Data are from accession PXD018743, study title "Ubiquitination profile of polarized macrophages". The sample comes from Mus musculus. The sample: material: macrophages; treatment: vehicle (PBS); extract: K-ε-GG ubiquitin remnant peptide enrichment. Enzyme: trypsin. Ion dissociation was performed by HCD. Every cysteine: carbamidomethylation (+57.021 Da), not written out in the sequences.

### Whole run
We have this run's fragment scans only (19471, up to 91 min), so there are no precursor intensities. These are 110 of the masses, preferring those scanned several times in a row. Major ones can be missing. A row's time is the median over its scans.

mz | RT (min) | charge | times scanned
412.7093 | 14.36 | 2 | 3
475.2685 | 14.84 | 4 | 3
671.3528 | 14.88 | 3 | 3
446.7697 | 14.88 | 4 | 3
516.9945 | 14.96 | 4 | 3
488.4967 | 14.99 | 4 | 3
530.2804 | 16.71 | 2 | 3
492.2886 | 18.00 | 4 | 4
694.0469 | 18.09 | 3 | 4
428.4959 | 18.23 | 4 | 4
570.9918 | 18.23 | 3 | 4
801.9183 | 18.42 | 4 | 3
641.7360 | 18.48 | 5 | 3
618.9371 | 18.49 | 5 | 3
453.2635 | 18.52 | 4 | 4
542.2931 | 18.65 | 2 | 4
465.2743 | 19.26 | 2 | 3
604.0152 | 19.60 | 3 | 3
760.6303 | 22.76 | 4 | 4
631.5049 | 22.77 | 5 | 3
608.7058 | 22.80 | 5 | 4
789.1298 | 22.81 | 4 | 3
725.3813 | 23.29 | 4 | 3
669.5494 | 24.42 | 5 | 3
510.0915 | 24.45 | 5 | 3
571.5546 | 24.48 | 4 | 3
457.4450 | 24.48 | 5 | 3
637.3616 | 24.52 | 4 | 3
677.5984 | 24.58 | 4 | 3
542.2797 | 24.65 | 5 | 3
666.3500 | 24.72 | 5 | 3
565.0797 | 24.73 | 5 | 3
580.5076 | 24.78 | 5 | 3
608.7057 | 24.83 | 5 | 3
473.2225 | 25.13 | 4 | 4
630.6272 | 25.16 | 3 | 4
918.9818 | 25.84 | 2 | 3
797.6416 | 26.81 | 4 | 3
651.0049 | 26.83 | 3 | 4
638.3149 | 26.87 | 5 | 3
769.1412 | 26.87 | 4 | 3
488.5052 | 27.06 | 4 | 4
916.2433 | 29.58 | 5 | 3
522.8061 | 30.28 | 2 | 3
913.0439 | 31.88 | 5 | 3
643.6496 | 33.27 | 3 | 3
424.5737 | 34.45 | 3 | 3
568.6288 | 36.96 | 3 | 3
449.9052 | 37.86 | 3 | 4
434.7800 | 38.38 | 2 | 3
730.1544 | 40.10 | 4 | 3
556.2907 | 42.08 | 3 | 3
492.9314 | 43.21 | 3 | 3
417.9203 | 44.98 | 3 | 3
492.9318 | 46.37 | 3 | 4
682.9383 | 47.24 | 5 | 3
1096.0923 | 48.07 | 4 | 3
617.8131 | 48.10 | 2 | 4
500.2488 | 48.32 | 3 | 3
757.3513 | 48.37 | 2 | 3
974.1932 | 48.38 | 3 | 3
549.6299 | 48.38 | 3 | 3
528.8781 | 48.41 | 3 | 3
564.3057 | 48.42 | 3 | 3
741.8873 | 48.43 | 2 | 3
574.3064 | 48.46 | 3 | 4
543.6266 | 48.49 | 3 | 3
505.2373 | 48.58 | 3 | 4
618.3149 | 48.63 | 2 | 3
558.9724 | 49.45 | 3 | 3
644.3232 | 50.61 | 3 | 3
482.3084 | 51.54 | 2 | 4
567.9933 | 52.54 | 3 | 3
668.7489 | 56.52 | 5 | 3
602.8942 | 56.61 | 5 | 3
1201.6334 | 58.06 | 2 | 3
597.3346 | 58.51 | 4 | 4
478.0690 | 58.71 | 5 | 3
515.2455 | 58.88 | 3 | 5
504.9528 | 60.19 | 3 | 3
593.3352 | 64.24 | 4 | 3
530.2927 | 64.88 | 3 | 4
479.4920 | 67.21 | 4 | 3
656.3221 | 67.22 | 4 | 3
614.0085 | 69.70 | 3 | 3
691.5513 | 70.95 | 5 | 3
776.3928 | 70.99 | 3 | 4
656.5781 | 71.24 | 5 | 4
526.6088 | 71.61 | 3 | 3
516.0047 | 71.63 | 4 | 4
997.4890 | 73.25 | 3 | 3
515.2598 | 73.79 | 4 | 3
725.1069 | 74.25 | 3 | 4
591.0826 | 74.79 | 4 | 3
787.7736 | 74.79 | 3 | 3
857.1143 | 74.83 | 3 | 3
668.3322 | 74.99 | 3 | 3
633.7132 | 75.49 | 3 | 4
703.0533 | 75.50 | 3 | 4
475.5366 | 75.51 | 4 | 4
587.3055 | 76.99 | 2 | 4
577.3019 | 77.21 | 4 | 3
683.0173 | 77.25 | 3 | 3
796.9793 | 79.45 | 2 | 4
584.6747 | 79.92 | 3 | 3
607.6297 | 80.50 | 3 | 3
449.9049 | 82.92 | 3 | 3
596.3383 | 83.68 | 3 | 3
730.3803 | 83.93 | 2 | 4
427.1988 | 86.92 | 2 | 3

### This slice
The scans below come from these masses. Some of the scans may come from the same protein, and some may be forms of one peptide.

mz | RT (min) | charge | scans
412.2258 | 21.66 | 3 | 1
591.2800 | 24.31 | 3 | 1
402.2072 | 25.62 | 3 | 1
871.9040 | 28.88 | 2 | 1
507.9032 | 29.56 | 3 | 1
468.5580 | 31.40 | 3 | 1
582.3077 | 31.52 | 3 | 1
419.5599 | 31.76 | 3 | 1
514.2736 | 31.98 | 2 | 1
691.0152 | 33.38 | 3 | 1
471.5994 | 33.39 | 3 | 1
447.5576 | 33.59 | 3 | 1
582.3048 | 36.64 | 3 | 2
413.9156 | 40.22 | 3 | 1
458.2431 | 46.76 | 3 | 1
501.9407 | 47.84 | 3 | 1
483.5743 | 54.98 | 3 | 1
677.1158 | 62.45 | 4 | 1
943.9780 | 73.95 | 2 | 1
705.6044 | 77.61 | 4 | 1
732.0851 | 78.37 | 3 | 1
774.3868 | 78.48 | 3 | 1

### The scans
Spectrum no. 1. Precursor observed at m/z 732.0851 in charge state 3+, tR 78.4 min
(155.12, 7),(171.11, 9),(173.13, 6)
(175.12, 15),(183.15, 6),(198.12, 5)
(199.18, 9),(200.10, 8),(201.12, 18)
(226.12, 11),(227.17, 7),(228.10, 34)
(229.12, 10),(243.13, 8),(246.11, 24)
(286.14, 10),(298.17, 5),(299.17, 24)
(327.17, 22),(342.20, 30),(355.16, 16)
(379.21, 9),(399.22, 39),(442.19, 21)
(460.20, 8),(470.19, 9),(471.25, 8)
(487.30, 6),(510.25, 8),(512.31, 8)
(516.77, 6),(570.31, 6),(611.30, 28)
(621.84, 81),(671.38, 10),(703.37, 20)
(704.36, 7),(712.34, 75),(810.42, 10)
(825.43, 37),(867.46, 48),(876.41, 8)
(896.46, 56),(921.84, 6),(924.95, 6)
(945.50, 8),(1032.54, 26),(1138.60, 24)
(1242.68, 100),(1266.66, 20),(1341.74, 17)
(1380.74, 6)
Candidates:
1) LGLDILEVVPISK[GG]SEALQR [high]
Source protein: Probable ATP-dependent RNA helicase DHX40 (Dhx40, Q6PE54)
Peak labels:
(155.12, 7) unassigned,(171.11, 9) b_2,(173.13, 6) unassigned
(175.12, 15) y_1,(183.15, 6) unassigned,(198.12, 5) unassigned
(199.18, 9) unassigned,(200.10, 8) unassigned,(201.12, 18) unassigned
(226.12, 11) unassigned,(227.17, 7) unassigned,(228.10, 34) unassigned
(229.12, 10) unassigned,(243.13, 8) unassigned,(246.11, 24) unassigned
(286.14, 10) int. GLD,(298.17, 5) int. PIS,(299.17, 24) unassigned
(327.17, 22) unassigned,(342.20, 30) int. LDI,(355.16, 16) unassigned
(379.21, 9) unassigned,(399.22, 39) b_4,(442.19, 21) unassigned
(460.20, 8) unassigned,(470.19, 9) unassigned,(471.25, 8) int. DILE
(487.30, 6) y_4,(510.25, 8) unassigned,(512.31, 8) b_5
(516.77, 6) y_8²⁺,(570.31, 6) unassigned,(611.30, 28) unassigned
(621.84, 81) y_10²⁺,(671.38, 10) y_11²⁺,(703.37, 20) y_6
(704.36, 7) unassigned,(712.34, 75) unassigned,(810.42, 10) unassigned
(825.43, 37) unassigned,(867.46, 48) unassigned,(876.41, 8) unassigned
(896.46, 56) unassigned,(921.84, 6) unassigned,(924.95, 6) unassigned
(945.50, 8) y_7,(1032.54, 26) y_8,(1138.60, 24) unassigned
(1242.68, 100) y_10,(1266.66, 20) unassigned,(1341.74, 17) y_11
(1380.74, 6) unassigned

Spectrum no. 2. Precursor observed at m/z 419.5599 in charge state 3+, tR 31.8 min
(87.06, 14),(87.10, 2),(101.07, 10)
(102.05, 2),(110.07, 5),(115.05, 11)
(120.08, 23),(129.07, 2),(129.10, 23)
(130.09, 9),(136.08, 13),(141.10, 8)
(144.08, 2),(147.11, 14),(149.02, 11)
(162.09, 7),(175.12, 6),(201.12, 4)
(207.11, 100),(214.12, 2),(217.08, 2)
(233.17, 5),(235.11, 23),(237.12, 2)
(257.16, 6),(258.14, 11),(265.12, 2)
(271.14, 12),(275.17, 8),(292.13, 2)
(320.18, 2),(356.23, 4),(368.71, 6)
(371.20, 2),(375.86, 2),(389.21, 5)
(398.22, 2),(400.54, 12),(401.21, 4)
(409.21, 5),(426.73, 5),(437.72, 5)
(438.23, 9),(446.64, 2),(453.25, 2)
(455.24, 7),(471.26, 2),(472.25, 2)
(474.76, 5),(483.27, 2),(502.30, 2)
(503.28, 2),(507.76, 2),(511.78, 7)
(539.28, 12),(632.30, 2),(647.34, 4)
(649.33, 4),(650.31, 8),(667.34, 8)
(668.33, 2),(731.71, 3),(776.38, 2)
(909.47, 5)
Candidates:
1) SFIK[GG]QTYQK [high]
Source protein: Ubiquitin carboxyl-terminal hydrolase 24 (Usp24, B1AY13)
Peak labels:
(87.06, 14) unassigned,(87.10, 2) unassigned,(101.07, 10) imm Q
(102.05, 2) unassigned,(110.07, 5) unassigned,(115.05, 11) unassigned
(120.08, 23) imm F,(129.07, 2) unassigned,(129.10, 23) y_1-H2O
(130.09, 9) y_1-NH3,(136.08, 13) imm Y,(141.10, 8) unassigned
(144.08, 2) unassigned,(147.11, 14) y_1,(149.02, 11) unassigned
(162.09, 7) unassigned,(175.12, 6) unassigned,(201.12, 4) unassigned
(207.11, 100) a_2,(214.12, 2) unassigned,(217.08, 2) unassigned
(233.17, 5) unassigned,(235.11, 23) b_2,(237.12, 2) int. TY-CO
(257.16, 6) y_2-H2O,(258.14, 11) y_2-NH3,(265.12, 2) int. TY
(271.14, 12) unassigned,(275.17, 8) y_2,(292.13, 2) int. YQ
(320.18, 2) unassigned,(356.23, 4) int. IK[GG],(368.71, 6) unassigned
(371.20, 2) int. K[GG]Q,(375.86, 2) unassigned,(389.21, 5) unassigned
(398.22, 2) unassigned,(400.54, 12) unassigned,(401.21, 4) b_6-H2O²⁺
(409.21, 5) unassigned,(426.73, 5) unassigned,(437.72, 5) unassigned
(438.23, 9) y_3,(446.64, 2) unassigned,(453.25, 2) unassigned
(455.24, 7) y_6²⁺,(471.26, 2) unassigned,(472.25, 2) int. K[GG]QT
(474.76, 5) unassigned,(483.27, 2) unassigned,(502.30, 2) unassigned
(503.28, 2) y_7-NH3²⁺,(507.76, 2) unassigned,(511.78, 7) y_7²⁺
(539.28, 12) y_4,(632.30, 2) unassigned,(647.34, 4) unassigned
(649.33, 4) y_5-H2O,(650.31, 8) y_5-NH3,(667.34, 8) y_5
(668.33, 2) unassigned,(731.71, 3) unassigned,(776.38, 2) unassigned
(909.47, 5) y_6

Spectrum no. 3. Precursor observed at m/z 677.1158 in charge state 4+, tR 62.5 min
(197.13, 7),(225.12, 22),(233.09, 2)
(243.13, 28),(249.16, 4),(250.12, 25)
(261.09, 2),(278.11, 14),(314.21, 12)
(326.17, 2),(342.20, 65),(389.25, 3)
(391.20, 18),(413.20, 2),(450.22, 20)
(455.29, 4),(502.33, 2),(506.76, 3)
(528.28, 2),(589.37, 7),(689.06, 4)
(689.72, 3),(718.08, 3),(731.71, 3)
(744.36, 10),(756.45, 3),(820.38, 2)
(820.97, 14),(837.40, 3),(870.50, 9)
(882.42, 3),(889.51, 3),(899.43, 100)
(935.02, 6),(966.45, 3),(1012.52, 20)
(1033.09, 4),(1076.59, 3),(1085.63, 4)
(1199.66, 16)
Candidates:
1) NYLYSPVEVEALKPNVNVSSLK[GG]K [high]
Source protein: Myotubularin-related protein 13 (Sbf2, E9PXF8)
Peak labels:
(197.13, 7) y_4³⁺,(225.12, 22) unassigned,(233.09, 2) unassigned
(243.13, 28) unassigned,(249.16, 4) unassigned,(250.12, 25) a_2
(261.09, 2) b_2-NH3,(278.11, 14) b_2,(314.21, 12) unassigned
(326.17, 2) int. PVE,(342.20, 65) unassigned,(389.25, 3) y_2
(391.20, 18) b_3,(413.20, 2) int. SPVE,(450.22, 20) unassigned
(455.29, 4) unassigned,(502.33, 2) y_3,(506.76, 3) unassigned
(528.28, 2) unassigned,(589.37, 7) y_4,(689.06, 4) y_18³⁺
(689.72, 3) unassigned,(718.08, 3) y_19³⁺,(731.71, 3) unassigned
(744.36, 10) unassigned,(756.45, 3) y_13²⁺,(820.38, 2) b_7-NH3
(820.97, 14) y_14²⁺,(837.40, 3) b_7,(870.50, 9) y_15²⁺
(882.42, 3) unassigned,(889.51, 3) y_7,(899.43, 100) unassigned
(935.02, 6) y_16²⁺,(966.45, 3) b_8,(1012.52, 20) unassigned
(1033.09, 4) y_18²⁺,(1076.59, 3) y_19²⁺,(1085.63, 4) unassigned
(1199.66, 16) y_10

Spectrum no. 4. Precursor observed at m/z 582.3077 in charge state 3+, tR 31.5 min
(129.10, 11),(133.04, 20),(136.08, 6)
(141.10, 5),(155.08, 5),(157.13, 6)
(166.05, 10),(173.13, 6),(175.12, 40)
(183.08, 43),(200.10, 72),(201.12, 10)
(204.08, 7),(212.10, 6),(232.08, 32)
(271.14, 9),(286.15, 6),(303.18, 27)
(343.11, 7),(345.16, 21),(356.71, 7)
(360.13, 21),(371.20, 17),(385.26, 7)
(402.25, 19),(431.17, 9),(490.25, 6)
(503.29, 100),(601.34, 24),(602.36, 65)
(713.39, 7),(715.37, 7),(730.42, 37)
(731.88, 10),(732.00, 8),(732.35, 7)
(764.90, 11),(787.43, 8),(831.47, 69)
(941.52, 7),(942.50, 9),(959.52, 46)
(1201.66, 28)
Candidates:
1) AQCAIK[GG]QTQVTVQR [high]
Source protein: UV radiation resistance-associated protein (Uvrag, Q8K245)
Peak labels:
(129.10, 11) unassigned,(133.04, 20) imm C(cam),(136.08, 6) unassigned
(141.10, 5) unassigned,(155.08, 5) unassigned,(157.13, 6) unassigned
(166.05, 10) unassigned,(173.13, 6) int. VT-CO,(175.12, 40) y_1
(183.08, 43) b_2-NH3,(200.10, 72) b_2,(201.12, 10) int. VT
(204.08, 7) int. CA-CO,(212.10, 6) unassigned,(232.08, 32) int. CA
(271.14, 9) unassigned,(286.15, 6) y_2-NH3,(303.18, 27) y_2
(343.11, 7) b_3-NH3,(345.16, 21) int. CAI,(356.71, 7) y_6-H2O²⁺
(360.13, 21) b_3,(371.20, 17) int. K[GG]Q,(385.26, 7) unassigned
(402.25, 19) y_3,(431.17, 9) b_4,(490.25, 6) unassigned
(503.29, 100) y_4,(601.34, 24) y_9²⁺,(602.36, 65) y_5
(713.39, 7) y_6-NH3,(715.37, 7) unassigned,(730.42, 37) y_6
(731.88, 10) unassigned,(732.00, 8) unassigned,(732.35, 7) unassigned
(764.90, 11) y_12-NH3²⁺,(787.43, 8) unassigned,(831.47, 69) y_7
(941.52, 7) y_8-H2O,(942.50, 9) y_8-NH3,(959.52, 46) y_8
(1201.66, 28) y_9

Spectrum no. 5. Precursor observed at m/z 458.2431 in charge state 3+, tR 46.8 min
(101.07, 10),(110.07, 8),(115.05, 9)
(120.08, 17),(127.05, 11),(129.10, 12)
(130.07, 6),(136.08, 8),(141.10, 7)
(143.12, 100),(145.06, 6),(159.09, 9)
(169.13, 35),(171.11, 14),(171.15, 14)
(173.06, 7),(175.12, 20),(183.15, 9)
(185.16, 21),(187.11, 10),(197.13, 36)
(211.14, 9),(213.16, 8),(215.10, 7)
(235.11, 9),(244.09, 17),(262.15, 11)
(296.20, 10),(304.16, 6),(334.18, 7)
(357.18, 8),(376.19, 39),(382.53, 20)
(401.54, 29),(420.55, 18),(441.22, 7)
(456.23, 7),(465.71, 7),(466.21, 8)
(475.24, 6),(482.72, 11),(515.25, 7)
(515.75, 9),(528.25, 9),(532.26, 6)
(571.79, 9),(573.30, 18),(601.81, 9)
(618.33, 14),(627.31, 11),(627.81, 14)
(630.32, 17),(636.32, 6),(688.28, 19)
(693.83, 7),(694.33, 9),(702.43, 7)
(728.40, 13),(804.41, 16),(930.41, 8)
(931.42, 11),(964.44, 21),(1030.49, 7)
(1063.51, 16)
Candidates:
1) LPVVCWK[GG]NSR [high]
Source protein: Myotubularin-related protein 13 (Sbf2, E9PXF8)
Peak labels:
(101.07, 10) unassigned,(110.07, 8) unassigned,(115.05, 9) unassigned
(120.08, 17) unassigned,(127.05, 11) unassigned,(129.10, 12) unassigned
(130.07, 6) unassigned,(136.08, 8) unassigned,(141.10, 7) unassigned
(143.12, 100) unassigned,(145.06, 6) unassigned,(159.09, 9) imm W
(169.13, 35) unassigned,(171.11, 14) unassigned,(171.15, 14) unassigned
(173.06, 7) unassigned,(175.12, 20) y_1,(183.15, 9) a_2
(185.16, 21) unassigned,(187.11, 10) unassigned,(197.13, 36) unassigned
(211.14, 9) b_2,(213.16, 8) unassigned,(215.10, 7) unassigned
(235.11, 9) unassigned,(244.09, 17) unassigned,(262.15, 11) y_2
(296.20, 10) int. PVV,(304.16, 6) unassigned,(334.18, 7) unassigned
(357.18, 8) unassigned,(376.19, 39) y_3,(382.53, 20) unassigned
(401.54, 29) unassigned,(420.55, 18) y_9³⁺,(441.22, 7) unassigned
(456.23, 7) int. PVVC,(465.71, 7) unassigned,(466.21, 8) unassigned
(475.24, 6) unassigned,(482.72, 11) y_6²⁺,(515.25, 7) unassigned
(515.75, 9) unassigned,(528.25, 9) unassigned,(532.26, 6) y_7²⁺
(571.79, 9) unassigned,(573.30, 18) unassigned,(601.81, 9) unassigned
(618.33, 14) y_4,(627.31, 11) unassigned,(627.81, 14) unassigned
(630.32, 17) y_9²⁺,(636.32, 6) unassigned,(688.28, 19) unassigned
(693.83, 7) unassigned,(694.33, 9) unassigned,(702.43, 7) unassigned
(728.40, 13) unassigned,(804.41, 16) y_5,(930.41, 8) unassigned
(931.42, 11) unassigned,(964.44, 21) y_6,(1030.49, 7) unassigned
(1063.51, 16) y_7

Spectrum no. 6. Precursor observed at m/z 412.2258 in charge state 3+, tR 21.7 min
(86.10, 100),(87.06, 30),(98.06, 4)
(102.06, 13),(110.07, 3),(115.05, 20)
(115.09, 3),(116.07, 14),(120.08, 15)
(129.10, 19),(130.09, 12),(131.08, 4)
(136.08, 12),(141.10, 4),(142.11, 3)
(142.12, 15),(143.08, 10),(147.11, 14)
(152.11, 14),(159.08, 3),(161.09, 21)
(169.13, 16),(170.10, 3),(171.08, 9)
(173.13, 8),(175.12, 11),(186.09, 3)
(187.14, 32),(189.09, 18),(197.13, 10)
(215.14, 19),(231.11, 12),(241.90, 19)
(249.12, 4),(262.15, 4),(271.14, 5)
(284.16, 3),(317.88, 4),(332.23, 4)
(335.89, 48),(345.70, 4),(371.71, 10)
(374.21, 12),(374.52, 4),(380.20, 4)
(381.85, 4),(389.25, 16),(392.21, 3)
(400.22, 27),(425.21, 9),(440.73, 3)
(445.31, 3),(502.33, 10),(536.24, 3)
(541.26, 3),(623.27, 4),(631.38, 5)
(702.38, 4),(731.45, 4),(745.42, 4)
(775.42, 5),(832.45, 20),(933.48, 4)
Candidates:
1) LTSTSNELK[GG]K [high]
Source protein: UV radiation resistance-associated protein (Uvrag, Q8K245)
Peak labels:
(86.10, 100) imm L/I,(87.06, 30) imm N,(98.06, 4) unassigned
(102.06, 13) imm E,(110.07, 3) unassigned,(115.05, 20) unassigned
(115.09, 3) unassigned,(116.07, 14) unassigned,(120.08, 15) unassigned
(129.10, 19) y_1-H2O,(130.09, 12) y_1-NH3,(131.08, 4) unassigned
(136.08, 12) unassigned,(141.10, 4) unassigned,(142.11, 3) unassigned
(142.12, 15) unassigned,(143.08, 10) unassigned,(147.11, 14) y_1
(152.11, 14) unassigned,(159.08, 3) unassigned,(161.09, 21) unassigned
(169.13, 16) unassigned,(170.10, 3) unassigned,(171.08, 9) unassigned
(173.13, 8) unassigned,(175.12, 11) unassigned,(186.09, 3) unassigned
(187.14, 32) a_2,(189.09, 18) unassigned,(197.13, 10) b_2-H2O
(215.14, 19) b_2,(231.11, 12) unassigned,(241.90, 19) unassigned
(249.12, 4) unassigned,(262.15, 4) unassigned,(271.14, 5) unassigned
(284.16, 3) b_3-H2O,(317.88, 4) unassigned,(332.23, 4) unassigned
(335.89, 48) unassigned,(345.70, 4) unassigned,(371.71, 10) unassigned
(374.21, 12) unassigned,(374.52, 4) unassigned,(380.20, 4) unassigned
(381.85, 4) unassigned,(389.25, 16) y_2,(392.21, 3) unassigned
(400.22, 27) unassigned,(425.21, 9) unassigned,(440.73, 3) unassigned
(445.31, 3) unassigned,(502.33, 10) y_3,(536.24, 3) unassigned
(541.26, 3) unassigned,(623.27, 4) unassigned,(631.38, 5) y_4
(702.38, 4) unassigned,(731.45, 4) unassigned,(745.42, 4) y_5
(775.42, 5) unassigned,(832.45, 20) y_6,(933.48, 4) y_7

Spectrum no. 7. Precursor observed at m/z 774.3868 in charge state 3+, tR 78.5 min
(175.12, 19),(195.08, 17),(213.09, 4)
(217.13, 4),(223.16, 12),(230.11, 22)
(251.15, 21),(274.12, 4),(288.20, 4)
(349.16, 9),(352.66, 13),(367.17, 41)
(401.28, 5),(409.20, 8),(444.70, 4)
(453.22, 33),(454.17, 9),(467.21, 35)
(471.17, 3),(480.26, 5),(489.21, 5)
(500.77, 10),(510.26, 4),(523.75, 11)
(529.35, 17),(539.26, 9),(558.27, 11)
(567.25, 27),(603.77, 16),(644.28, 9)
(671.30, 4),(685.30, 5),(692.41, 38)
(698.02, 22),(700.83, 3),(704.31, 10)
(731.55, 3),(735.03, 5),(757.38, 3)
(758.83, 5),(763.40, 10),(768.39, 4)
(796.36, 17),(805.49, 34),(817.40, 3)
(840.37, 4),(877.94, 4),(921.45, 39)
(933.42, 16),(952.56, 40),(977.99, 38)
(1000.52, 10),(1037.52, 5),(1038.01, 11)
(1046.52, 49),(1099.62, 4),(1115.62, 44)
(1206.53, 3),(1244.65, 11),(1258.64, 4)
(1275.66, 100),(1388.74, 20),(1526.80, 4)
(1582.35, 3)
Candidates:
1) TQHLSNDHICYFLYQILR [high]
Source protein: Mitogen-activated protein kinase 1 (Mapk1, P63085)
Peak labels:
(175.12, 19) y_1,(195.08, 17) unassigned,(213.09, 4) b_2-NH3
(217.13, 4) unassigned,(223.16, 12) int. HL-CO,(230.11, 22) b_2
(251.15, 21) int. HL,(274.12, 4) int. IC,(288.20, 4) y_2
(349.16, 9) b_3-H2O,(352.66, 13) unassigned,(367.17, 41) b_3
(401.28, 5) y_3,(409.20, 8) unassigned,(444.70, 4) unassigned
(453.22, 33) unassigned,(454.17, 9) int. SNDH,(467.21, 35) b_8²⁺
(471.17, 3) int. CYF,(480.26, 5) b_4,(489.21, 5) unassigned
(500.77, 10) unassigned,(510.26, 4) unassigned,(523.75, 11) b_9²⁺
(529.35, 17) y_4,(539.26, 9) unassigned,(558.27, 11) unassigned
(567.25, 27) unassigned,(603.77, 16) b_10²⁺,(644.28, 9) unassigned
(671.30, 4) unassigned,(685.30, 5) b_11²⁺,(692.41, 38) y_5
(698.02, 22) y_16³⁺,(700.83, 3) unassigned,(704.31, 10) unassigned
(731.55, 3) unassigned,(735.03, 5) unassigned,(757.38, 3) unassigned
(758.83, 5) b_12²⁺,(763.40, 10) y_11²⁺,(768.39, 4) precursor-H2O³⁺
(796.36, 17) b_7,(805.49, 34) y_6,(817.40, 3) unassigned
(840.37, 4) unassigned,(877.94, 4) y_13²⁺,(921.45, 39) y_14²⁺
(933.42, 16) b_8,(952.56, 40) y_7,(977.99, 38) y_15²⁺
(1000.52, 10) unassigned,(1037.52, 5) y_16-H2O²⁺,(1038.01, 11) y_16-NH3²⁺
(1046.52, 49) unassigned,(1099.62, 4) unassigned,(1115.62, 44) y_8
(1206.53, 3) b_10,(1244.65, 11) unassigned,(1258.64, 4) y_9-NH3
(1275.66, 100) y_9,(1388.74, 20) y_10,(1526.80, 4) unassigned
(1582.35, 3) unassigned

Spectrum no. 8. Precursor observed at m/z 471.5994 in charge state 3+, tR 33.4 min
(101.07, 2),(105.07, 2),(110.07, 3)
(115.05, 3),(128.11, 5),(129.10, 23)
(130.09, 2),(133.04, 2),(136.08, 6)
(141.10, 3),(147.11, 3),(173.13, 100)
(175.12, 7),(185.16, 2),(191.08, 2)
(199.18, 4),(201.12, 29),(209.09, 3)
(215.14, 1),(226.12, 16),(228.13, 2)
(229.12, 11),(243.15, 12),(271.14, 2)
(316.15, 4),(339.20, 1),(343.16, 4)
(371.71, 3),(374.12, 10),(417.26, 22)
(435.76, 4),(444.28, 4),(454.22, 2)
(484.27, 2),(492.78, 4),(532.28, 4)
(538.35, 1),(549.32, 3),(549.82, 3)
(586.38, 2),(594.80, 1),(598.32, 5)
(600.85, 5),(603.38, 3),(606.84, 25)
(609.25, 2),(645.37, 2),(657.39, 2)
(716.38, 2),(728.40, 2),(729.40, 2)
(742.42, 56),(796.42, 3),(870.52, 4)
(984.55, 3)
Candidates:
1) SIDLNKPIDK[GG]R [high]
Source protein: Dystrophia myotonica WD repeat-containing protein (Dmwd, Q08274)
Peak labels:
(101.07, 2) unassigned,(105.07, 2) unassigned,(110.07, 3) unassigned
(115.05, 3) unassigned,(128.11, 5) unassigned,(129.10, 23) unassigned
(130.09, 2) unassigned,(133.04, 2) unassigned,(136.08, 6) unassigned
(141.10, 3) unassigned,(147.11, 3) unassigned,(173.13, 100) a_2
(175.12, 7) y_1,(185.16, 2) unassigned,(191.08, 2) unassigned
(199.18, 4) unassigned,(201.12, 29) b_2,(209.09, 3) unassigned
(215.14, 1) unassigned,(226.12, 16) unassigned,(228.13, 2) int. LN
(229.12, 11) int. ID,(243.15, 12) int. NK,(271.14, 2) unassigned
(316.15, 4) b_3,(339.20, 1) unassigned,(343.16, 4) int. DLN
(371.71, 3) y_5²⁺,(374.12, 10) unassigned,(417.26, 22) y_2
(435.76, 4) y_6²⁺,(444.28, 4) unassigned,(454.22, 2) unassigned
(484.27, 2) y_7-NH3²⁺,(492.78, 4) y_7²⁺,(532.28, 4) y_3
(538.35, 1) unassigned,(549.32, 3) y_8²⁺,(549.82, 3) y_8²⁺+i
(586.38, 2) unassigned,(594.80, 1) unassigned,(598.32, 5) y_9-NH3²⁺
(600.85, 5) unassigned,(603.38, 3) unassigned,(606.84, 25) y_9²⁺
(609.25, 2) unassigned,(645.37, 2) y_4,(657.39, 2) unassigned
(716.38, 2) unassigned,(728.40, 2) unassigned,(729.40, 2) unassigned
(742.42, 56) y_5,(796.42, 3) unassigned,(870.52, 4) y_6
(984.55, 3) y_7

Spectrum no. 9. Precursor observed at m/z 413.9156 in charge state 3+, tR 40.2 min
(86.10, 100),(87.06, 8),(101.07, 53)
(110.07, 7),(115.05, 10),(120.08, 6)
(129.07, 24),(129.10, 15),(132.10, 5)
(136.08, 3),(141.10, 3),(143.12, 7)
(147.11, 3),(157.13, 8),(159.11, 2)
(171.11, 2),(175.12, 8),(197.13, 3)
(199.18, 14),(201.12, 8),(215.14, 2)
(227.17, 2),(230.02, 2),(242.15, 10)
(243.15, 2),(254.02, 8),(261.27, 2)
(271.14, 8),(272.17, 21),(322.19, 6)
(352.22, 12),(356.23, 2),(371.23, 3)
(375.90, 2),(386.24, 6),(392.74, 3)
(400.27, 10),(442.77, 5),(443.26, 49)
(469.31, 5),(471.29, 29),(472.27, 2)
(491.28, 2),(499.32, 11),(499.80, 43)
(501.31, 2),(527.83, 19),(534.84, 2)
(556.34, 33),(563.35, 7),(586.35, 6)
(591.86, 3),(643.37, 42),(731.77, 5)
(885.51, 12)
Candidates:
1) GALLK[GG]GWKPR [high]
Source protein: Myotubularin-related protein 13 (Sbf2, E9PXF8)
Peak labels:
(86.10, 100) imm L/I,(87.06, 8) unassigned,(101.07, 53) a_2
(110.07, 7) unassigned,(115.05, 10) unassigned,(120.08, 6) unassigned
(129.07, 24) b_2,(129.10, 15) unassigned,(132.10, 5) unassigned
(136.08, 3) unassigned,(141.10, 3) unassigned,(143.12, 7) unassigned
(147.11, 3) unassigned,(157.13, 8) unassigned,(159.11, 2) unassigned
(171.11, 2) unassigned,(175.12, 8) y_1,(197.13, 3) unassigned
(199.18, 14) int. LL-CO,(201.12, 8) unassigned,(215.14, 2) unassigned
(227.17, 2) int. LL,(230.02, 2) unassigned,(242.15, 10) b_3
(243.15, 2) unassigned,(254.02, 8) unassigned,(261.27, 2) unassigned
(271.14, 8) unassigned,(272.17, 21) y_2,(322.19, 6) y_5²⁺
(352.22, 12) unassigned,(356.23, 2) int. LK[GG],(371.23, 3) y_8³⁺
(375.90, 2) unassigned,(386.24, 6) unassigned,(392.74, 3) unassigned
(400.27, 10) y_3,(442.77, 5) unassigned,(443.26, 49) y_6²⁺
(469.31, 5) int. LLK[GG],(471.29, 29) unassigned,(472.27, 2) unassigned
(491.28, 2) y_7-NH3²⁺,(499.32, 11) unassigned,(499.80, 43) y_7²⁺
(501.31, 2) unassigned,(527.83, 19) unassigned,(534.84, 2) unassigned
(556.34, 33) y_8²⁺,(563.35, 7) unassigned,(586.35, 6) y_4
(591.86, 3) y_9²⁺,(643.37, 42) y_5,(731.77, 5) unassigned
(885.51, 12) y_6

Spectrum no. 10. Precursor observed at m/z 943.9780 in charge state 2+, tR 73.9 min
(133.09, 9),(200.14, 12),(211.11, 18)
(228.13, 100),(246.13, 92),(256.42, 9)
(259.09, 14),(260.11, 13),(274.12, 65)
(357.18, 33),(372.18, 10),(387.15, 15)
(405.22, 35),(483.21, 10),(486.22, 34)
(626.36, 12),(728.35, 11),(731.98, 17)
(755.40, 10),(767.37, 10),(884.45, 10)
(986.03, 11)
Candidates:
1) VQEEIEEGK[GG]NLVCLL [fairly high]
Source protein: LHFPL tetraspan subfamily member 2 protein (Lhfpl2, Q8BGA2)
Peak labels:
(133.09, 9) unassigned,(200.14, 12) a_2,(211.11, 18) b_2-NH3
(228.13, 100) b_2,(246.13, 92) int. CL-CO,(256.42, 9) unassigned
(259.09, 14) int. EE,(260.11, 13) int. VC,(274.12, 65) int. CL
(357.18, 33) b_3,(372.18, 10) int. EEI,(387.15, 15) int. QEE
(405.22, 35) y_3,(483.21, 10) unassigned,(486.22, 34) b_4
(626.36, 12) unassigned,(728.35, 11) unassigned,(731.98, 17) unassigned
(755.40, 10) unassigned,(767.37, 10) unassigned,(884.45, 10) unassigned
(986.03, 11) unassigned

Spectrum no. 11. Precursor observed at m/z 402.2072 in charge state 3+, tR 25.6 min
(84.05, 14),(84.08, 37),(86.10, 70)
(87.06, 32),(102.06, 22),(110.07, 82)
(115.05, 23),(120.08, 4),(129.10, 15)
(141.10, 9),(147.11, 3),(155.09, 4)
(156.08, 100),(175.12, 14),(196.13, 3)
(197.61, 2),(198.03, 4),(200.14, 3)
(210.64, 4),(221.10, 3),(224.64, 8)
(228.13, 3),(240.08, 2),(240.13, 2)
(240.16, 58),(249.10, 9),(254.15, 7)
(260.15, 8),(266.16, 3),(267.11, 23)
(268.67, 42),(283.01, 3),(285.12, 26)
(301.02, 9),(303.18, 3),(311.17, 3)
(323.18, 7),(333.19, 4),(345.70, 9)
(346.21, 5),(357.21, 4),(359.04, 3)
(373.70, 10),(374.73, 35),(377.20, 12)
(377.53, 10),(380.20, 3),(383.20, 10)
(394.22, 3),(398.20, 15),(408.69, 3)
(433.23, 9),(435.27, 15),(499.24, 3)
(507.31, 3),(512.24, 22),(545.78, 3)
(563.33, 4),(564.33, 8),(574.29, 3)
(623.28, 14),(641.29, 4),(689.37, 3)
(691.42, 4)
Candidates:
1) HK[GG]ALENLEH [high]
Source protein: Beta-1,3-galactosyl-O-glycosyl-glycoprotein beta-1,6-N-acetylglucosaminyltransferase (Gcnt1, Q09324)
Peak labels:
(84.05, 14) imm E-H2O,(84.08, 37) unassigned,(86.10, 70) imm L/I
(87.06, 32) imm N,(102.06, 22) imm E,(110.07, 82) imm H
(115.05, 23) unassigned,(120.08, 4) unassigned,(129.10, 15) unassigned
(141.10, 9) unassigned,(147.11, 3) unassigned,(155.09, 4) unassigned
(156.08, 100) y_1,(175.12, 14) unassigned,(196.13, 3) unassigned
(197.61, 2) unassigned,(198.03, 4) unassigned,(200.14, 3) int. NL-CO
(210.64, 4) unassigned,(221.10, 3) unassigned,(224.64, 8) unassigned
(228.13, 3) int. NL,(240.08, 2) unassigned,(240.13, 2) unassigned
(240.16, 58) unassigned,(249.10, 9) unassigned,(254.15, 7) unassigned
(260.15, 8) unassigned,(266.16, 3) unassigned,(267.11, 23) y_2-H2O
(268.67, 42) unassigned,(283.01, 3) unassigned,(285.12, 26) y_2
(301.02, 9) unassigned,(303.18, 3) unassigned,(311.17, 3) unassigned
(323.18, 7) unassigned,(333.19, 4) unassigned,(345.70, 9) unassigned
(346.21, 5) unassigned,(357.21, 4) unassigned,(359.04, 3) unassigned
(373.70, 10) unassigned,(374.73, 35) unassigned,(377.20, 12) unassigned
(377.53, 10) unassigned,(380.20, 3) b_2,(383.20, 10) unassigned
(394.22, 3) unassigned,(398.20, 15) y_3,(408.69, 3) unassigned
(433.23, 9) b_3-H2O,(435.27, 15) unassigned,(499.24, 3) unassigned
(507.31, 3) unassigned,(512.24, 22) y_4,(545.78, 3) unassigned
(563.33, 4) unassigned,(564.33, 8) b_4,(574.29, 3) unassigned
(623.28, 14) y_5-H2O,(641.29, 4) y_5,(689.37, 3) unassigned
(691.42, 4) unassigned

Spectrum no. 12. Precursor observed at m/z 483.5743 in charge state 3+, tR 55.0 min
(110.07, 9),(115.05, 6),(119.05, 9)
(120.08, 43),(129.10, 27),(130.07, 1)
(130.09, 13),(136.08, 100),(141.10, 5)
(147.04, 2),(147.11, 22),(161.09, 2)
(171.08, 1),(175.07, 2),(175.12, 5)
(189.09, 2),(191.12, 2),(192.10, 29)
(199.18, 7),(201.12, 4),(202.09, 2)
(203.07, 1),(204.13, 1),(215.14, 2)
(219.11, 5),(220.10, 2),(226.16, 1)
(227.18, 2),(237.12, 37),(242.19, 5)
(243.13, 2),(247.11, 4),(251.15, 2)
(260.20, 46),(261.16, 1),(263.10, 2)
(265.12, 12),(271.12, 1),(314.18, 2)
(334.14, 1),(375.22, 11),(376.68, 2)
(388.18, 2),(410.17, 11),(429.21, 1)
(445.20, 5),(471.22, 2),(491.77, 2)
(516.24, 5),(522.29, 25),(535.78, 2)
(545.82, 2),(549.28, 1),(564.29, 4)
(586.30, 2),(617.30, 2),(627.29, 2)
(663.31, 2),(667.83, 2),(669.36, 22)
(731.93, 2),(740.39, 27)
Candidates:
1) YTSDK[GG]AFFDLK [high]
Source protein: Myotubularin-related protein 13 (Sbf2, E9PXF8)
Peak labels:
(110.07, 9) unassigned,(115.05, 6) unassigned,(119.05, 9) unassigned
(120.08, 43) imm F,(129.10, 27) y_1-H2O,(130.07, 1) unassigned
(130.09, 13) y_1-NH3,(136.08, 100) imm Y,(141.10, 5) unassigned
(147.04, 2) unassigned,(147.11, 22) y_1,(161.09, 2) int. TS-CO
(171.08, 1) int. TS-H2O,(175.07, 2) int. SD-CO,(175.12, 5) unassigned
(189.09, 2) int. TS,(191.12, 2) int. AF-CO,(192.10, 29) unassigned
(199.18, 7) unassigned,(201.12, 4) unassigned,(202.09, 2) unassigned
(203.07, 1) int. SD,(204.13, 1) unassigned,(215.14, 2) unassigned
(219.11, 5) int. AF,(220.10, 2) unassigned,(226.16, 1) unassigned
(227.18, 2) unassigned,(237.12, 37) a_2,(242.19, 5) y_2-H2O
(243.13, 2) unassigned,(247.11, 4) b_2-H2O,(251.15, 2) unassigned
(260.20, 46) y_2,(261.16, 1) unassigned,(263.10, 2) int. FD
(265.12, 12) b_2,(271.12, 1) unassigned,(314.18, 2) int. K[GG]A
(334.14, 1) b_3-H2O,(375.22, 11) y_3,(376.68, 2) unassigned
(388.18, 2) unassigned,(410.17, 11) int. FFD,(429.21, 1) int. DK[GG]A
(445.20, 5) int. SDK[GG],(471.22, 2) unassigned,(491.77, 2) y_7²⁺
(516.24, 5) int. SDK[GG]A,(522.29, 25) y_4,(535.78, 2) unassigned
(545.82, 2) unassigned,(549.28, 1) y_8²⁺,(564.29, 4) unassigned
(586.30, 2) unassigned,(617.30, 2) unassigned,(627.29, 2) unassigned
(663.31, 2) unassigned,(667.83, 2) unassigned,(669.36, 22) y_5
(731.93, 2) unassigned,(740.39, 27) y_6

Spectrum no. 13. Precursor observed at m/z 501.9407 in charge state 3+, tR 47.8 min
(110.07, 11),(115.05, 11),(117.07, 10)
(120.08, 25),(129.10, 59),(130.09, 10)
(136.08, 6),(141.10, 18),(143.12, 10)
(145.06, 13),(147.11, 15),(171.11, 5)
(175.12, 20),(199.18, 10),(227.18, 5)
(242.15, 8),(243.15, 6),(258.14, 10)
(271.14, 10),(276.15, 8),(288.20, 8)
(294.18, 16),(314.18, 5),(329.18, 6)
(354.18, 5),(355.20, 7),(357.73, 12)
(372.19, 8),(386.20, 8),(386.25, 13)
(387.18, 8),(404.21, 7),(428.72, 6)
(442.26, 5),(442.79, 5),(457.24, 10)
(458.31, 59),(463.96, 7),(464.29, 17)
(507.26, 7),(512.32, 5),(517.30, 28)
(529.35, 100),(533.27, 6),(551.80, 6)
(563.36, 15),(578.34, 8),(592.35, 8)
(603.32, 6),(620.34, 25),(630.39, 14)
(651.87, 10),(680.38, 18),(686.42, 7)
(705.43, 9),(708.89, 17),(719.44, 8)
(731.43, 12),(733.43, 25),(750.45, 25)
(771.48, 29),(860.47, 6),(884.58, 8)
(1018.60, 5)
Candidates:
1) SGGFHGK[GG]GVVGLFK [high]
Source protein: Myotubularin-related protein 13 (Sbf2, E9PXF8)
Peak labels:
(110.07, 11) imm H,(115.05, 11) unassigned,(117.07, 10) a_2
(120.08, 25) imm F,(129.10, 59) y_1-H2O,(130.09, 10) y_1-NH3
(136.08, 6) unassigned,(141.10, 18) unassigned,(143.12, 10) unassigned
(145.06, 13) b_2,(147.11, 15) y_1,(171.11, 5) unassigned
(175.12, 20) unassigned,(199.18, 10) unassigned,(227.18, 5) unassigned
(242.15, 8) unassigned,(243.15, 6) unassigned,(258.14, 10) unassigned
(271.14, 10) unassigned,(276.15, 8) unassigned,(288.20, 8) unassigned
(294.18, 16) y_2,(314.18, 5) unassigned,(329.18, 6) unassigned
(354.18, 5) unassigned,(355.20, 7) unassigned,(357.73, 12) unassigned
(372.19, 8) unassigned,(386.20, 8) unassigned,(386.25, 13) unassigned
(387.18, 8) unassigned,(404.21, 7) unassigned,(428.72, 6) unassigned
(442.26, 5) unassigned,(442.79, 5) unassigned,(457.24, 10) unassigned
(458.31, 59) unassigned,(463.96, 7) unassigned,(464.29, 17) y_4
(507.26, 7) unassigned,(512.32, 5) unassigned,(517.30, 28) unassigned
(529.35, 100) unassigned,(533.27, 6) unassigned,(551.80, 6) unassigned
(563.36, 15) y_5,(578.34, 8) y_10²⁺,(592.35, 8) unassigned
(603.32, 6) unassigned,(620.34, 25) unassigned,(630.39, 14) unassigned
(651.87, 10) y_11²⁺,(680.38, 18) y_12²⁺,(686.42, 7) unassigned
(705.43, 9) unassigned,(708.89, 17) y_13²⁺,(719.44, 8) y_7
(731.43, 12) unassigned,(733.43, 25) unassigned,(750.45, 25) unassigned
(771.48, 29) unassigned,(860.47, 6) unassigned,(884.58, 8) unassigned
(1018.60, 5) y_9

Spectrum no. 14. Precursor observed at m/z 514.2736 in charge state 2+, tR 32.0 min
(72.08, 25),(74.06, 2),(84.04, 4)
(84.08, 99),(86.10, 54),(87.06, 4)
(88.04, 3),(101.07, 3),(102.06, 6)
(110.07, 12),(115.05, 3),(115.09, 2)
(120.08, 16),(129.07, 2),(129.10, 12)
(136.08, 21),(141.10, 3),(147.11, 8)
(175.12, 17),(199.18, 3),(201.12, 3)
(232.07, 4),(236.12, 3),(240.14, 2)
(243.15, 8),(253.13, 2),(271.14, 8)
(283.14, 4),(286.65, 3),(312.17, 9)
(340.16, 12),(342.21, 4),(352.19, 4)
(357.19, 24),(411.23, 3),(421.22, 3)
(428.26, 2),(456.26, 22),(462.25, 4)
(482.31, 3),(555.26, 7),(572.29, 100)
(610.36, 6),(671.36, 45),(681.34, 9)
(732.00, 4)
Candidates:
1) NK[GG]VPWNR [medium]
Source protein: Mitogen-activated protein kinase 1 (Mapk1, P63085), if the peptide is right
Peak labels:
(72.08, 25) imm V,(74.06, 2) unassigned,(84.04, 4) unassigned
(84.08, 99) unassigned,(86.10, 54) unassigned,(87.06, 4) a_1
(88.04, 3) unassigned,(101.07, 3) unassigned,(102.06, 6) unassigned
(110.07, 12) unassigned,(115.05, 3) unassigned,(115.09, 2) unassigned
(120.08, 16) unassigned,(129.07, 2) unassigned,(129.10, 12) unassigned
(136.08, 21) unassigned,(141.10, 3) unassigned,(147.11, 8) unassigned
(175.12, 17) y_1,(199.18, 3) unassigned,(201.12, 3) unassigned
(232.07, 4) unassigned,(236.12, 3) unassigned,(240.14, 2) unassigned
(243.15, 8) unassigned,(253.13, 2) unassigned,(271.14, 8) unassigned
(283.14, 4) unassigned,(286.65, 3) y_4²⁺,(312.17, 9) unassigned
(340.16, 12) b_2-NH3,(342.21, 4) int. K[GG]V,(352.19, 4) unassigned
(357.19, 24) b_2,(411.23, 3) unassigned,(421.22, 3) unassigned
(428.26, 2) a_3,(456.26, 22) b_3,(462.25, 4) unassigned
(482.31, 3) unassigned,(555.26, 7) y_4-NH3,(572.29, 100) y_4
(610.36, 6) unassigned,(671.36, 45) y_5,(681.34, 9) unassigned
(732.00, 4) unassigned

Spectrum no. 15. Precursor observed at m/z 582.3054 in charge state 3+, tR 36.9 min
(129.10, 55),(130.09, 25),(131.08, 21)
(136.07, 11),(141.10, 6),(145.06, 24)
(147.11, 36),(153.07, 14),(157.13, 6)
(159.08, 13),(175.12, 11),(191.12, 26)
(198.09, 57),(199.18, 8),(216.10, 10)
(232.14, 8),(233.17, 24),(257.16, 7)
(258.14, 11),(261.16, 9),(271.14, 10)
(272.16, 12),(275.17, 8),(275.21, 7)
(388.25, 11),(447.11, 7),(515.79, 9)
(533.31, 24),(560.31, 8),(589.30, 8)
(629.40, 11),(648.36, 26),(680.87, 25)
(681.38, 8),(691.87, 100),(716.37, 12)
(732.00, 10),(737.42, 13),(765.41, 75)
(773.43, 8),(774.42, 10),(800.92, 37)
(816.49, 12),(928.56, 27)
Candidates:
1) GSAFSTEHGK[GG]LQLQK [high]
Source protein: UV radiation resistance-associated protein (Uvrag, Q8K245)
Peak labels:
(129.10, 55) y_1-H2O,(130.09, 25) y_1-NH3,(131.08, 21) int. SA-CO
(136.07, 11) unassigned,(141.10, 6) unassigned,(145.06, 24) b_2
(147.11, 36) y_1,(153.07, 14) unassigned,(157.13, 6) unassigned
(159.08, 13) int. SA,(175.12, 11) unassigned,(191.12, 26) unassigned
(198.09, 57) b_3-H2O,(199.18, 8) unassigned,(216.10, 10) b_3
(232.14, 8) unassigned,(233.17, 24) unassigned,(257.16, 7) y_2-H2O
(258.14, 11) y_2-NH3,(261.16, 9) unassigned,(271.14, 10) unassigned
(272.16, 12) unassigned,(275.17, 8) y_2,(275.21, 7) unassigned
(388.25, 11) y_3,(447.11, 7) unassigned,(515.79, 9) unassigned
(533.31, 24) y_8²⁺,(560.31, 8) unassigned,(589.30, 8) unassigned
(629.40, 11) y_5,(648.36, 26) y_10²⁺,(680.87, 25) unassigned
(681.38, 8) unassigned,(691.87, 100) y_11²⁺,(716.37, 12) unassigned
(732.00, 10) unassigned,(737.42, 13) unassigned,(765.41, 75) y_12²⁺
(773.43, 8) unassigned,(774.42, 10) unassigned,(800.92, 37) y_13²⁺
(816.49, 12) unassigned,(928.56, 27) y_7

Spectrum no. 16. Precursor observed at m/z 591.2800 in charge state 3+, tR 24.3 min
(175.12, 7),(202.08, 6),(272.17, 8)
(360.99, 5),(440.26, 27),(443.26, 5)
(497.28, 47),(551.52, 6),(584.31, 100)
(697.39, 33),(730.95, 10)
Candidates:
1) GGSGGNSSNDK[GG]LSGPAPR [fairly high]
Source protein: Dystrophia myotonica WD repeat-containing protein (Dmwd, Q08274)
Peak labels:
(175.12, 7) y_1,(202.08, 6) b_3,(272.17, 8) y_2
(360.99, 5) unassigned,(440.26, 27) y_4,(443.26, 5) unassigned
(497.28, 47) y_5,(551.52, 6) unassigned,(584.31, 100) y_6
(697.39, 33) y_7,(730.95, 10) unassigned

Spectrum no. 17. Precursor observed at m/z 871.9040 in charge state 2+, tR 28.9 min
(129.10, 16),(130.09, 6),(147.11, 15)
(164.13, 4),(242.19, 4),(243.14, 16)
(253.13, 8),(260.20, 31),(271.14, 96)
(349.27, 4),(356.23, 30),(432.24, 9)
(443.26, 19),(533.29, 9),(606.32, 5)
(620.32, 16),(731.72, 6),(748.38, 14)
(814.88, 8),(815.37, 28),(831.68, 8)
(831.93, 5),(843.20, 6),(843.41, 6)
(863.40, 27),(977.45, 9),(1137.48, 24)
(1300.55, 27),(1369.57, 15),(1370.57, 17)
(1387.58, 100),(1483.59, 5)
Candidates:
1) LK[GG]SYCNDQSTGDIK [high]
Source protein: Hypoxanthine-guanine phosphoribosyltransferase (Hprt1, P00493)
Peak labels:
(129.10, 16) y_1-H2O,(130.09, 6) y_1-NH3,(147.11, 15) y_1
(164.13, 4) unassigned,(242.19, 4) y_2-H2O,(243.14, 16) unassigned
(253.13, 8) unassigned,(260.20, 31) y_2,(271.14, 96) unassigned
(349.27, 4) unassigned,(356.23, 30) b_2,(432.24, 9) y_4
(443.26, 19) b_3,(533.29, 9) y_5,(606.32, 5) b_4
(620.32, 16) y_6,(731.72, 6) unassigned,(748.38, 14) y_7
(814.88, 8) unassigned,(815.37, 28) y_13²⁺,(831.68, 8) unassigned
(831.93, 5) unassigned,(843.20, 6) unassigned,(843.41, 6) unassigned
(863.40, 27) y_8,(977.45, 9) y_9,(1137.48, 24) y_10
(1300.55, 27) y_11,(1369.57, 15) y_12-H2O,(1370.57, 17) y_12-NH3
(1387.58, 100) y_12,(1483.59, 5) b_12

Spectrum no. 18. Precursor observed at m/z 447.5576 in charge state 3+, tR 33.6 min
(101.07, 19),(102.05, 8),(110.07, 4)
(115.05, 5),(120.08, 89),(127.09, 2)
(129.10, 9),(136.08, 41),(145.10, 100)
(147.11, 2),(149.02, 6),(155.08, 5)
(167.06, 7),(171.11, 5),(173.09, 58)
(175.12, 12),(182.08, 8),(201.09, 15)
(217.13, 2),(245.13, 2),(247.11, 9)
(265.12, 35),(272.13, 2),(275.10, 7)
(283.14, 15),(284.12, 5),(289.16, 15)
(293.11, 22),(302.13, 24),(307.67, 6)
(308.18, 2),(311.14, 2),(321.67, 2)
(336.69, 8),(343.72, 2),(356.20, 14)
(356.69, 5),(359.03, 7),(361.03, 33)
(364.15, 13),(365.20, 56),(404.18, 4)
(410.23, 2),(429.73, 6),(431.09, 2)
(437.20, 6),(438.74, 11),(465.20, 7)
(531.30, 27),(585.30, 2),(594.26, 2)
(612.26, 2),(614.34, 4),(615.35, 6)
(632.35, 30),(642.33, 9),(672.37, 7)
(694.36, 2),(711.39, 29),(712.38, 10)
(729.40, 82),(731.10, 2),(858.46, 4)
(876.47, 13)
Candidates:
1) TAEYFPTK[GG]NR [high]
Source protein: Inactive glycosyltransferase 25 family member 3 (Cercam, A3KGW5)
Peak labels:
(101.07, 19) unassigned,(102.05, 8) imm E,(110.07, 4) unassigned
(115.05, 5) unassigned,(120.08, 89) imm F,(127.09, 2) unassigned
(129.10, 9) unassigned,(136.08, 41) imm Y,(145.10, 100) a_2
(147.11, 2) unassigned,(149.02, 6) unassigned,(155.08, 5) b_2-H2O
(167.06, 7) unassigned,(171.11, 5) unassigned,(173.09, 58) b_2
(175.12, 12) y_1,(182.08, 8) unassigned,(201.09, 15) int. AE
(217.13, 2) int. FP-CO,(245.13, 2) int. FP,(247.11, 9) unassigned
(265.12, 35) int. EY-CO,(272.13, 2) y_2-NH3,(275.10, 7) int. EY-H2O
(283.14, 15) int. YF-CO,(284.12, 5) b_3-H2O,(289.16, 15) y_2
(293.11, 22) int. EY,(302.13, 24) b_3,(307.67, 6) y_4-H2O²⁺
(308.18, 2) unassigned,(311.14, 2) int. YF,(321.67, 2) unassigned
(336.69, 8) unassigned,(343.72, 2) unassigned,(356.20, 14) y_5-H2O²⁺
(356.69, 5) y_5-NH3²⁺,(359.03, 7) unassigned,(361.03, 33) unassigned
(364.15, 13) int. AEY,(365.20, 56) y_5²⁺,(404.18, 4) unassigned
(410.23, 2) unassigned,(429.73, 6) y_6-H2O²⁺,(431.09, 2) unassigned
(437.20, 6) a_4,(438.74, 11) y_6²⁺,(465.20, 7) b_4
(531.30, 27) y_3,(585.30, 2) unassigned,(594.26, 2) b_5-H2O
(612.26, 2) b_5,(614.34, 4) y_4-H2O,(615.35, 6) unassigned
(632.35, 30) y_4,(642.33, 9) unassigned,(672.37, 7) unassigned
(694.36, 2) unassigned,(711.39, 29) y_5-H2O,(712.38, 10) unassigned
(729.40, 82) y_5,(731.10, 2) unassigned,(858.46, 4) y_6-H2O
(876.47, 13) y_6

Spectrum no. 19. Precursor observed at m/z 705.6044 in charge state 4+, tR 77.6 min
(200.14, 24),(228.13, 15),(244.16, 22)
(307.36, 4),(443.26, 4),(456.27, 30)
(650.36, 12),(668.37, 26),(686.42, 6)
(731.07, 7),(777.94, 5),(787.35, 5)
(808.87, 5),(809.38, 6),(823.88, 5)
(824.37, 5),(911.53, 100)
Candidates: not identified

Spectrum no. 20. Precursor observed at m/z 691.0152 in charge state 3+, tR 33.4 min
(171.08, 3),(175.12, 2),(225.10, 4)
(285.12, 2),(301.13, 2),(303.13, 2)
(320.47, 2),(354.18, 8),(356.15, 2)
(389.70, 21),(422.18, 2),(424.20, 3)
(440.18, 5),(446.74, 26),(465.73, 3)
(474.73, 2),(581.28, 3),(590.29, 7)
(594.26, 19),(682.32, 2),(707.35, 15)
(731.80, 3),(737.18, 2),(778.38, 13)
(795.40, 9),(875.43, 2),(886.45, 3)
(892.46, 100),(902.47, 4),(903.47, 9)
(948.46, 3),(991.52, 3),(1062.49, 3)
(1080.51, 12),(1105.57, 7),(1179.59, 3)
Candidates:
1) HSAGSPGIASTNVPSYQK[GG]R [high]
Source protein: Myotubularin-related protein 13 (Sbf2, E9PXF8)
Peak labels:
(171.08, 3) unassigned,(175.12, 2) y_1,(225.10, 4) b_2
(285.12, 2) int. STN-H2O,(301.13, 2) unassigned,(303.13, 2) int. STN
(320.47, 2) unassigned,(354.18, 8) b_8²⁺,(356.15, 2) unassigned
(389.70, 21) b_9²⁺,(422.18, 2) b_5-H2O,(424.20, 3) b_10-H2O²⁺
(440.18, 5) b_5,(446.74, 26) y_6²⁺,(465.73, 3) unassigned
(474.73, 2) b_11-H2O²⁺,(581.28, 3) b_13-H2O²⁺,(590.29, 7) b_13²⁺
(594.26, 19) b_7,(682.32, 2) unassigned,(707.35, 15) b_8
(731.80, 3) unassigned,(737.18, 2) unassigned,(778.38, 13) b_9
(795.40, 9) y_5,(875.43, 2) y_6-NH3,(886.45, 3) unassigned
(892.46, 100) y_6,(902.47, 4) unassigned,(903.47, 9) unassigned
(948.46, 3) b_11-H2O,(991.52, 3) y_7,(1062.49, 3) b_12-H2O
(1080.51, 12) b_12,(1105.57, 7) y_8,(1179.59, 3) b_13

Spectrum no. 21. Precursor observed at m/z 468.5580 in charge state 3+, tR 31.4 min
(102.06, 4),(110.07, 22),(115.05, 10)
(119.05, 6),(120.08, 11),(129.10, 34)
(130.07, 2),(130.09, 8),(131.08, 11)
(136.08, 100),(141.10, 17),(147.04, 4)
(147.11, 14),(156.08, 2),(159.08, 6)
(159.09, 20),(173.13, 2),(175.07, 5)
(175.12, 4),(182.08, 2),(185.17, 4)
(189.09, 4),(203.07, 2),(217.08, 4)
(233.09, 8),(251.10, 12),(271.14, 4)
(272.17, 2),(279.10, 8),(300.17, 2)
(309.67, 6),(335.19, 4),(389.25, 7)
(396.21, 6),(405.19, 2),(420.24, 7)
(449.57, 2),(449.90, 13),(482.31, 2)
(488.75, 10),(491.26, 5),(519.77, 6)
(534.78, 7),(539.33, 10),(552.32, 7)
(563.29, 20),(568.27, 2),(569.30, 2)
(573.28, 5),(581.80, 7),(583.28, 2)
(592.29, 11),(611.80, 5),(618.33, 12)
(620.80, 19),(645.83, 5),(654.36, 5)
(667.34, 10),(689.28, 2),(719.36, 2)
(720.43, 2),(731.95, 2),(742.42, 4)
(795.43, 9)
Candidates:
1) YDSGWKDYK[GG]K [high]
Source protein: CMRF35-like molecule 3 (Cd300ld3, Q6SJQ5)
Peak labels:
(102.06, 4) unassigned,(110.07, 22) unassigned,(115.05, 10) unassigned
(119.05, 6) unassigned,(120.08, 11) unassigned,(129.10, 34) y_1-H2O
(130.07, 2) unassigned,(130.09, 8) y_1-NH3,(131.08, 11) unassigned
(136.08, 100) imm Y,(141.10, 17) unassigned,(147.04, 4) unassigned
(147.11, 14) y_1,(156.08, 2) unassigned,(159.08, 6) unassigned
(159.09, 20) imm W,(173.13, 2) unassigned,(175.07, 5) int. DS-CO
(175.12, 4) unassigned,(182.08, 2) unassigned,(185.17, 4) unassigned
(189.09, 4) unassigned,(203.07, 2) int. DS,(217.08, 4) unassigned
(233.09, 8) unassigned,(251.10, 12) a_2,(271.14, 4) unassigned
(272.17, 2) unassigned,(279.10, 8) b_2,(300.17, 2) unassigned
(309.67, 6) unassigned,(335.19, 4) unassigned,(389.25, 7) y_2
(396.21, 6) unassigned,(405.19, 2) unassigned,(420.24, 7) unassigned
(449.57, 2) unassigned,(449.90, 13) unassigned,(482.31, 2) unassigned
(488.75, 10) unassigned,(491.26, 5) y_6²⁺,(519.77, 6) y_7²⁺
(534.78, 7) unassigned,(539.33, 10) unassigned,(552.32, 7) y_3
(563.29, 20) y_8²⁺,(568.27, 2) unassigned,(569.30, 2) unassigned
(573.28, 5) unassigned,(581.80, 7) unassigned,(583.28, 2) unassigned
(592.29, 11) unassigned,(611.80, 5) y_9-H2O²⁺,(618.33, 12) unassigned
(620.80, 19) y_9²⁺,(645.83, 5) unassigned,(654.36, 5) unassigned
(667.34, 10) y_4,(689.28, 2) unassigned,(719.36, 2) unassigned
(720.43, 2) unassigned,(731.95, 2) unassigned,(742.42, 4) unassigned
(795.43, 9) y_5

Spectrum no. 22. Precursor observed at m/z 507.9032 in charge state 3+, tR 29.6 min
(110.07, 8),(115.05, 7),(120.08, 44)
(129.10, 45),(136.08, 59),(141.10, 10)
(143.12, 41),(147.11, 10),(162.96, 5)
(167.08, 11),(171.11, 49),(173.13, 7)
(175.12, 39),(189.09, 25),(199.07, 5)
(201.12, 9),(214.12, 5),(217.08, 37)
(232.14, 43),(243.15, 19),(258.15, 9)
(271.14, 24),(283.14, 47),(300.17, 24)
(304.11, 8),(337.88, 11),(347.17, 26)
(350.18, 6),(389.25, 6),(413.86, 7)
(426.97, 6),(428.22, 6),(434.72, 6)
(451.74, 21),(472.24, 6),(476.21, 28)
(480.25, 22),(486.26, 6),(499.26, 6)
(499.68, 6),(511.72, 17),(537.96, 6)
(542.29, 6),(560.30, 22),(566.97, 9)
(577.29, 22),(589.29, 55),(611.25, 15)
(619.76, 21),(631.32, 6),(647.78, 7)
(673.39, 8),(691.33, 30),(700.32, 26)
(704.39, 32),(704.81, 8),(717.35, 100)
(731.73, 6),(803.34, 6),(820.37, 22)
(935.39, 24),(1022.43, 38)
Candidates:
1) LGLSESDENCK[GG]R [high]
Source protein: Ubiquitin carboxyl-terminal hydrolase 24 (Usp24, B1AY13)
Peak labels:
(110.07, 8) unassigned,(115.05, 7) unassigned,(120.08, 44) unassigned
(129.10, 45) unassigned,(136.08, 59) unassigned,(141.10, 10) unassigned
(143.12, 41) a_2,(147.11, 10) unassigned,(162.96, 5) unassigned
(167.08, 11) unassigned,(171.11, 49) b_2,(173.13, 7) unassigned
(175.12, 39) y_1,(189.09, 25) unassigned,(199.07, 5) unassigned
(201.12, 9) unassigned,(214.12, 5) unassigned,(217.08, 37) unassigned
(232.14, 43) unassigned,(243.15, 19) unassigned,(258.15, 9) int. GLS
(271.14, 24) unassigned,(283.14, 47) unassigned,(300.17, 24) unassigned
(304.11, 8) int. SES,(337.88, 11) unassigned,(347.17, 26) unassigned
(350.18, 6) unassigned,(389.25, 6) unassigned,(413.86, 7) unassigned
(426.97, 6) unassigned,(428.22, 6) unassigned,(434.72, 6) unassigned
(451.74, 21) unassigned,(472.24, 6) unassigned,(476.21, 28) unassigned
(480.25, 22) unassigned,(486.26, 6) unassigned,(499.26, 6) unassigned
(499.68, 6) unassigned,(511.72, 17) y_7²⁺,(537.96, 6) unassigned
(542.29, 6) unassigned,(560.30, 22) unassigned,(566.97, 9) unassigned
(577.29, 22) y_3,(589.29, 55) unassigned,(611.25, 15) y_9-NH3²⁺
(619.76, 21) y_9²⁺,(631.32, 6) unassigned,(647.78, 7) unassigned
(673.39, 8) unassigned,(691.33, 30) y_4,(700.32, 26) unassigned
(704.39, 32) unassigned,(704.81, 8) y_11²⁺,(717.35, 100) unassigned
(731.73, 6) unassigned,(803.34, 6) y_5-NH3,(820.37, 22) y_5
(935.39, 24) y_6,(1022.43, 38) y_7

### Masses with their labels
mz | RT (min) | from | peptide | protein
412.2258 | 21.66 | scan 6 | LTSTSNELK[GG]K | Uvrag
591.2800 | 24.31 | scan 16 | GGSGGNSSNDK[GG]LSGPAPR | Dmwd
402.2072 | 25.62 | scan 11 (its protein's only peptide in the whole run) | HK[GG]ALENLEH | Gcnt1 (rests on one peptide)
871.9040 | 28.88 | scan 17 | LK[GG]SYCNDQSTGDIK | Hprt1
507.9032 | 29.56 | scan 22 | LGLSESDENCK[GG]R | Usp24
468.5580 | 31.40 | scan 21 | YDSGWKDYK[GG]K | Cd300ld3
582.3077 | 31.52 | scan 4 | AQCAIK[GG]QTQVTVQR | Uvrag
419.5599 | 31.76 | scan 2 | SFIK[GG]QTYQK | Usp24
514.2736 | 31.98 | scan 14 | NK[GG]VPWNR (uncertain) | Mapk1, if the peptide is right
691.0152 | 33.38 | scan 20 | HSAGSPGIASTNVPSYQK[GG]R | Sbf2
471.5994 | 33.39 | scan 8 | SIDLNKPIDK[GG]R | Dmwd
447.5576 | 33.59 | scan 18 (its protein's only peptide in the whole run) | TAEYFPTK[GG]NR | Cercam (rests on one peptide)
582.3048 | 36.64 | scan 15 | GSAFSTEHGK[GG]LQLQK | Uvrag
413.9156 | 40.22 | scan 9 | GALLK[GG]GWKPR | Sbf2
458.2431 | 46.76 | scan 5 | LPVVCWK[GG]NSR | Sbf2
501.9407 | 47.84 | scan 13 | SGGFHGK[GG]GVVGLFK | Sbf2
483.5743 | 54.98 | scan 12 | YTSDK[GG]AFFDLK | Sbf2
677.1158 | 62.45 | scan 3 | NYLYSPVEVEALKPNVNVSSLK[GG]K | Sbf2
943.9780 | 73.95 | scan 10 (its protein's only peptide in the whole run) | VQEEIEEGK[GG]NLVCLL | Lhfpl2 (rests on one peptide)
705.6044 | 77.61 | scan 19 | unknown | -
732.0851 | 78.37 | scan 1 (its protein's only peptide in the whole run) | LGLDILEVVPISK[GG]SEALQR | Dhx40 (rests on one peptide)
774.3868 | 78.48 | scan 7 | TQHLSNDHICYFLYQILR | Mapk1

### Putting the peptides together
- Scans 2 and 22: 2 peptides of Ubiquitin carboxyl-terminal hydrolase 24 (Usp24, B1AY13). These scans cover residues 160-171 and 642-650 of its 2617 residues.
- Scans 3, 5, 9, 12, 13 and 20: 6 peptides of Myotubularin-related protein 13 (Sbf2, E9PXF8). These scans cover residues 1178-1187, 1195-1208, 1580-1602, 1706-1724, 1777-1786 and 1832-1842 of its 1872 residues.
- Scans 4, 6 and 15: 3 peptides of UV radiation resistance-associated protein (Uvrag, Q8K245). These scans cover residues 201-214, 225-234 and 275-289 of its 698 residues.
- Scans 8 and 16: 2 peptides of Dystrophia myotonica WD repeat-containing protein (Dmwd, Q08274). These scans cover residues 145-155 and 544-561 of its 665 residues.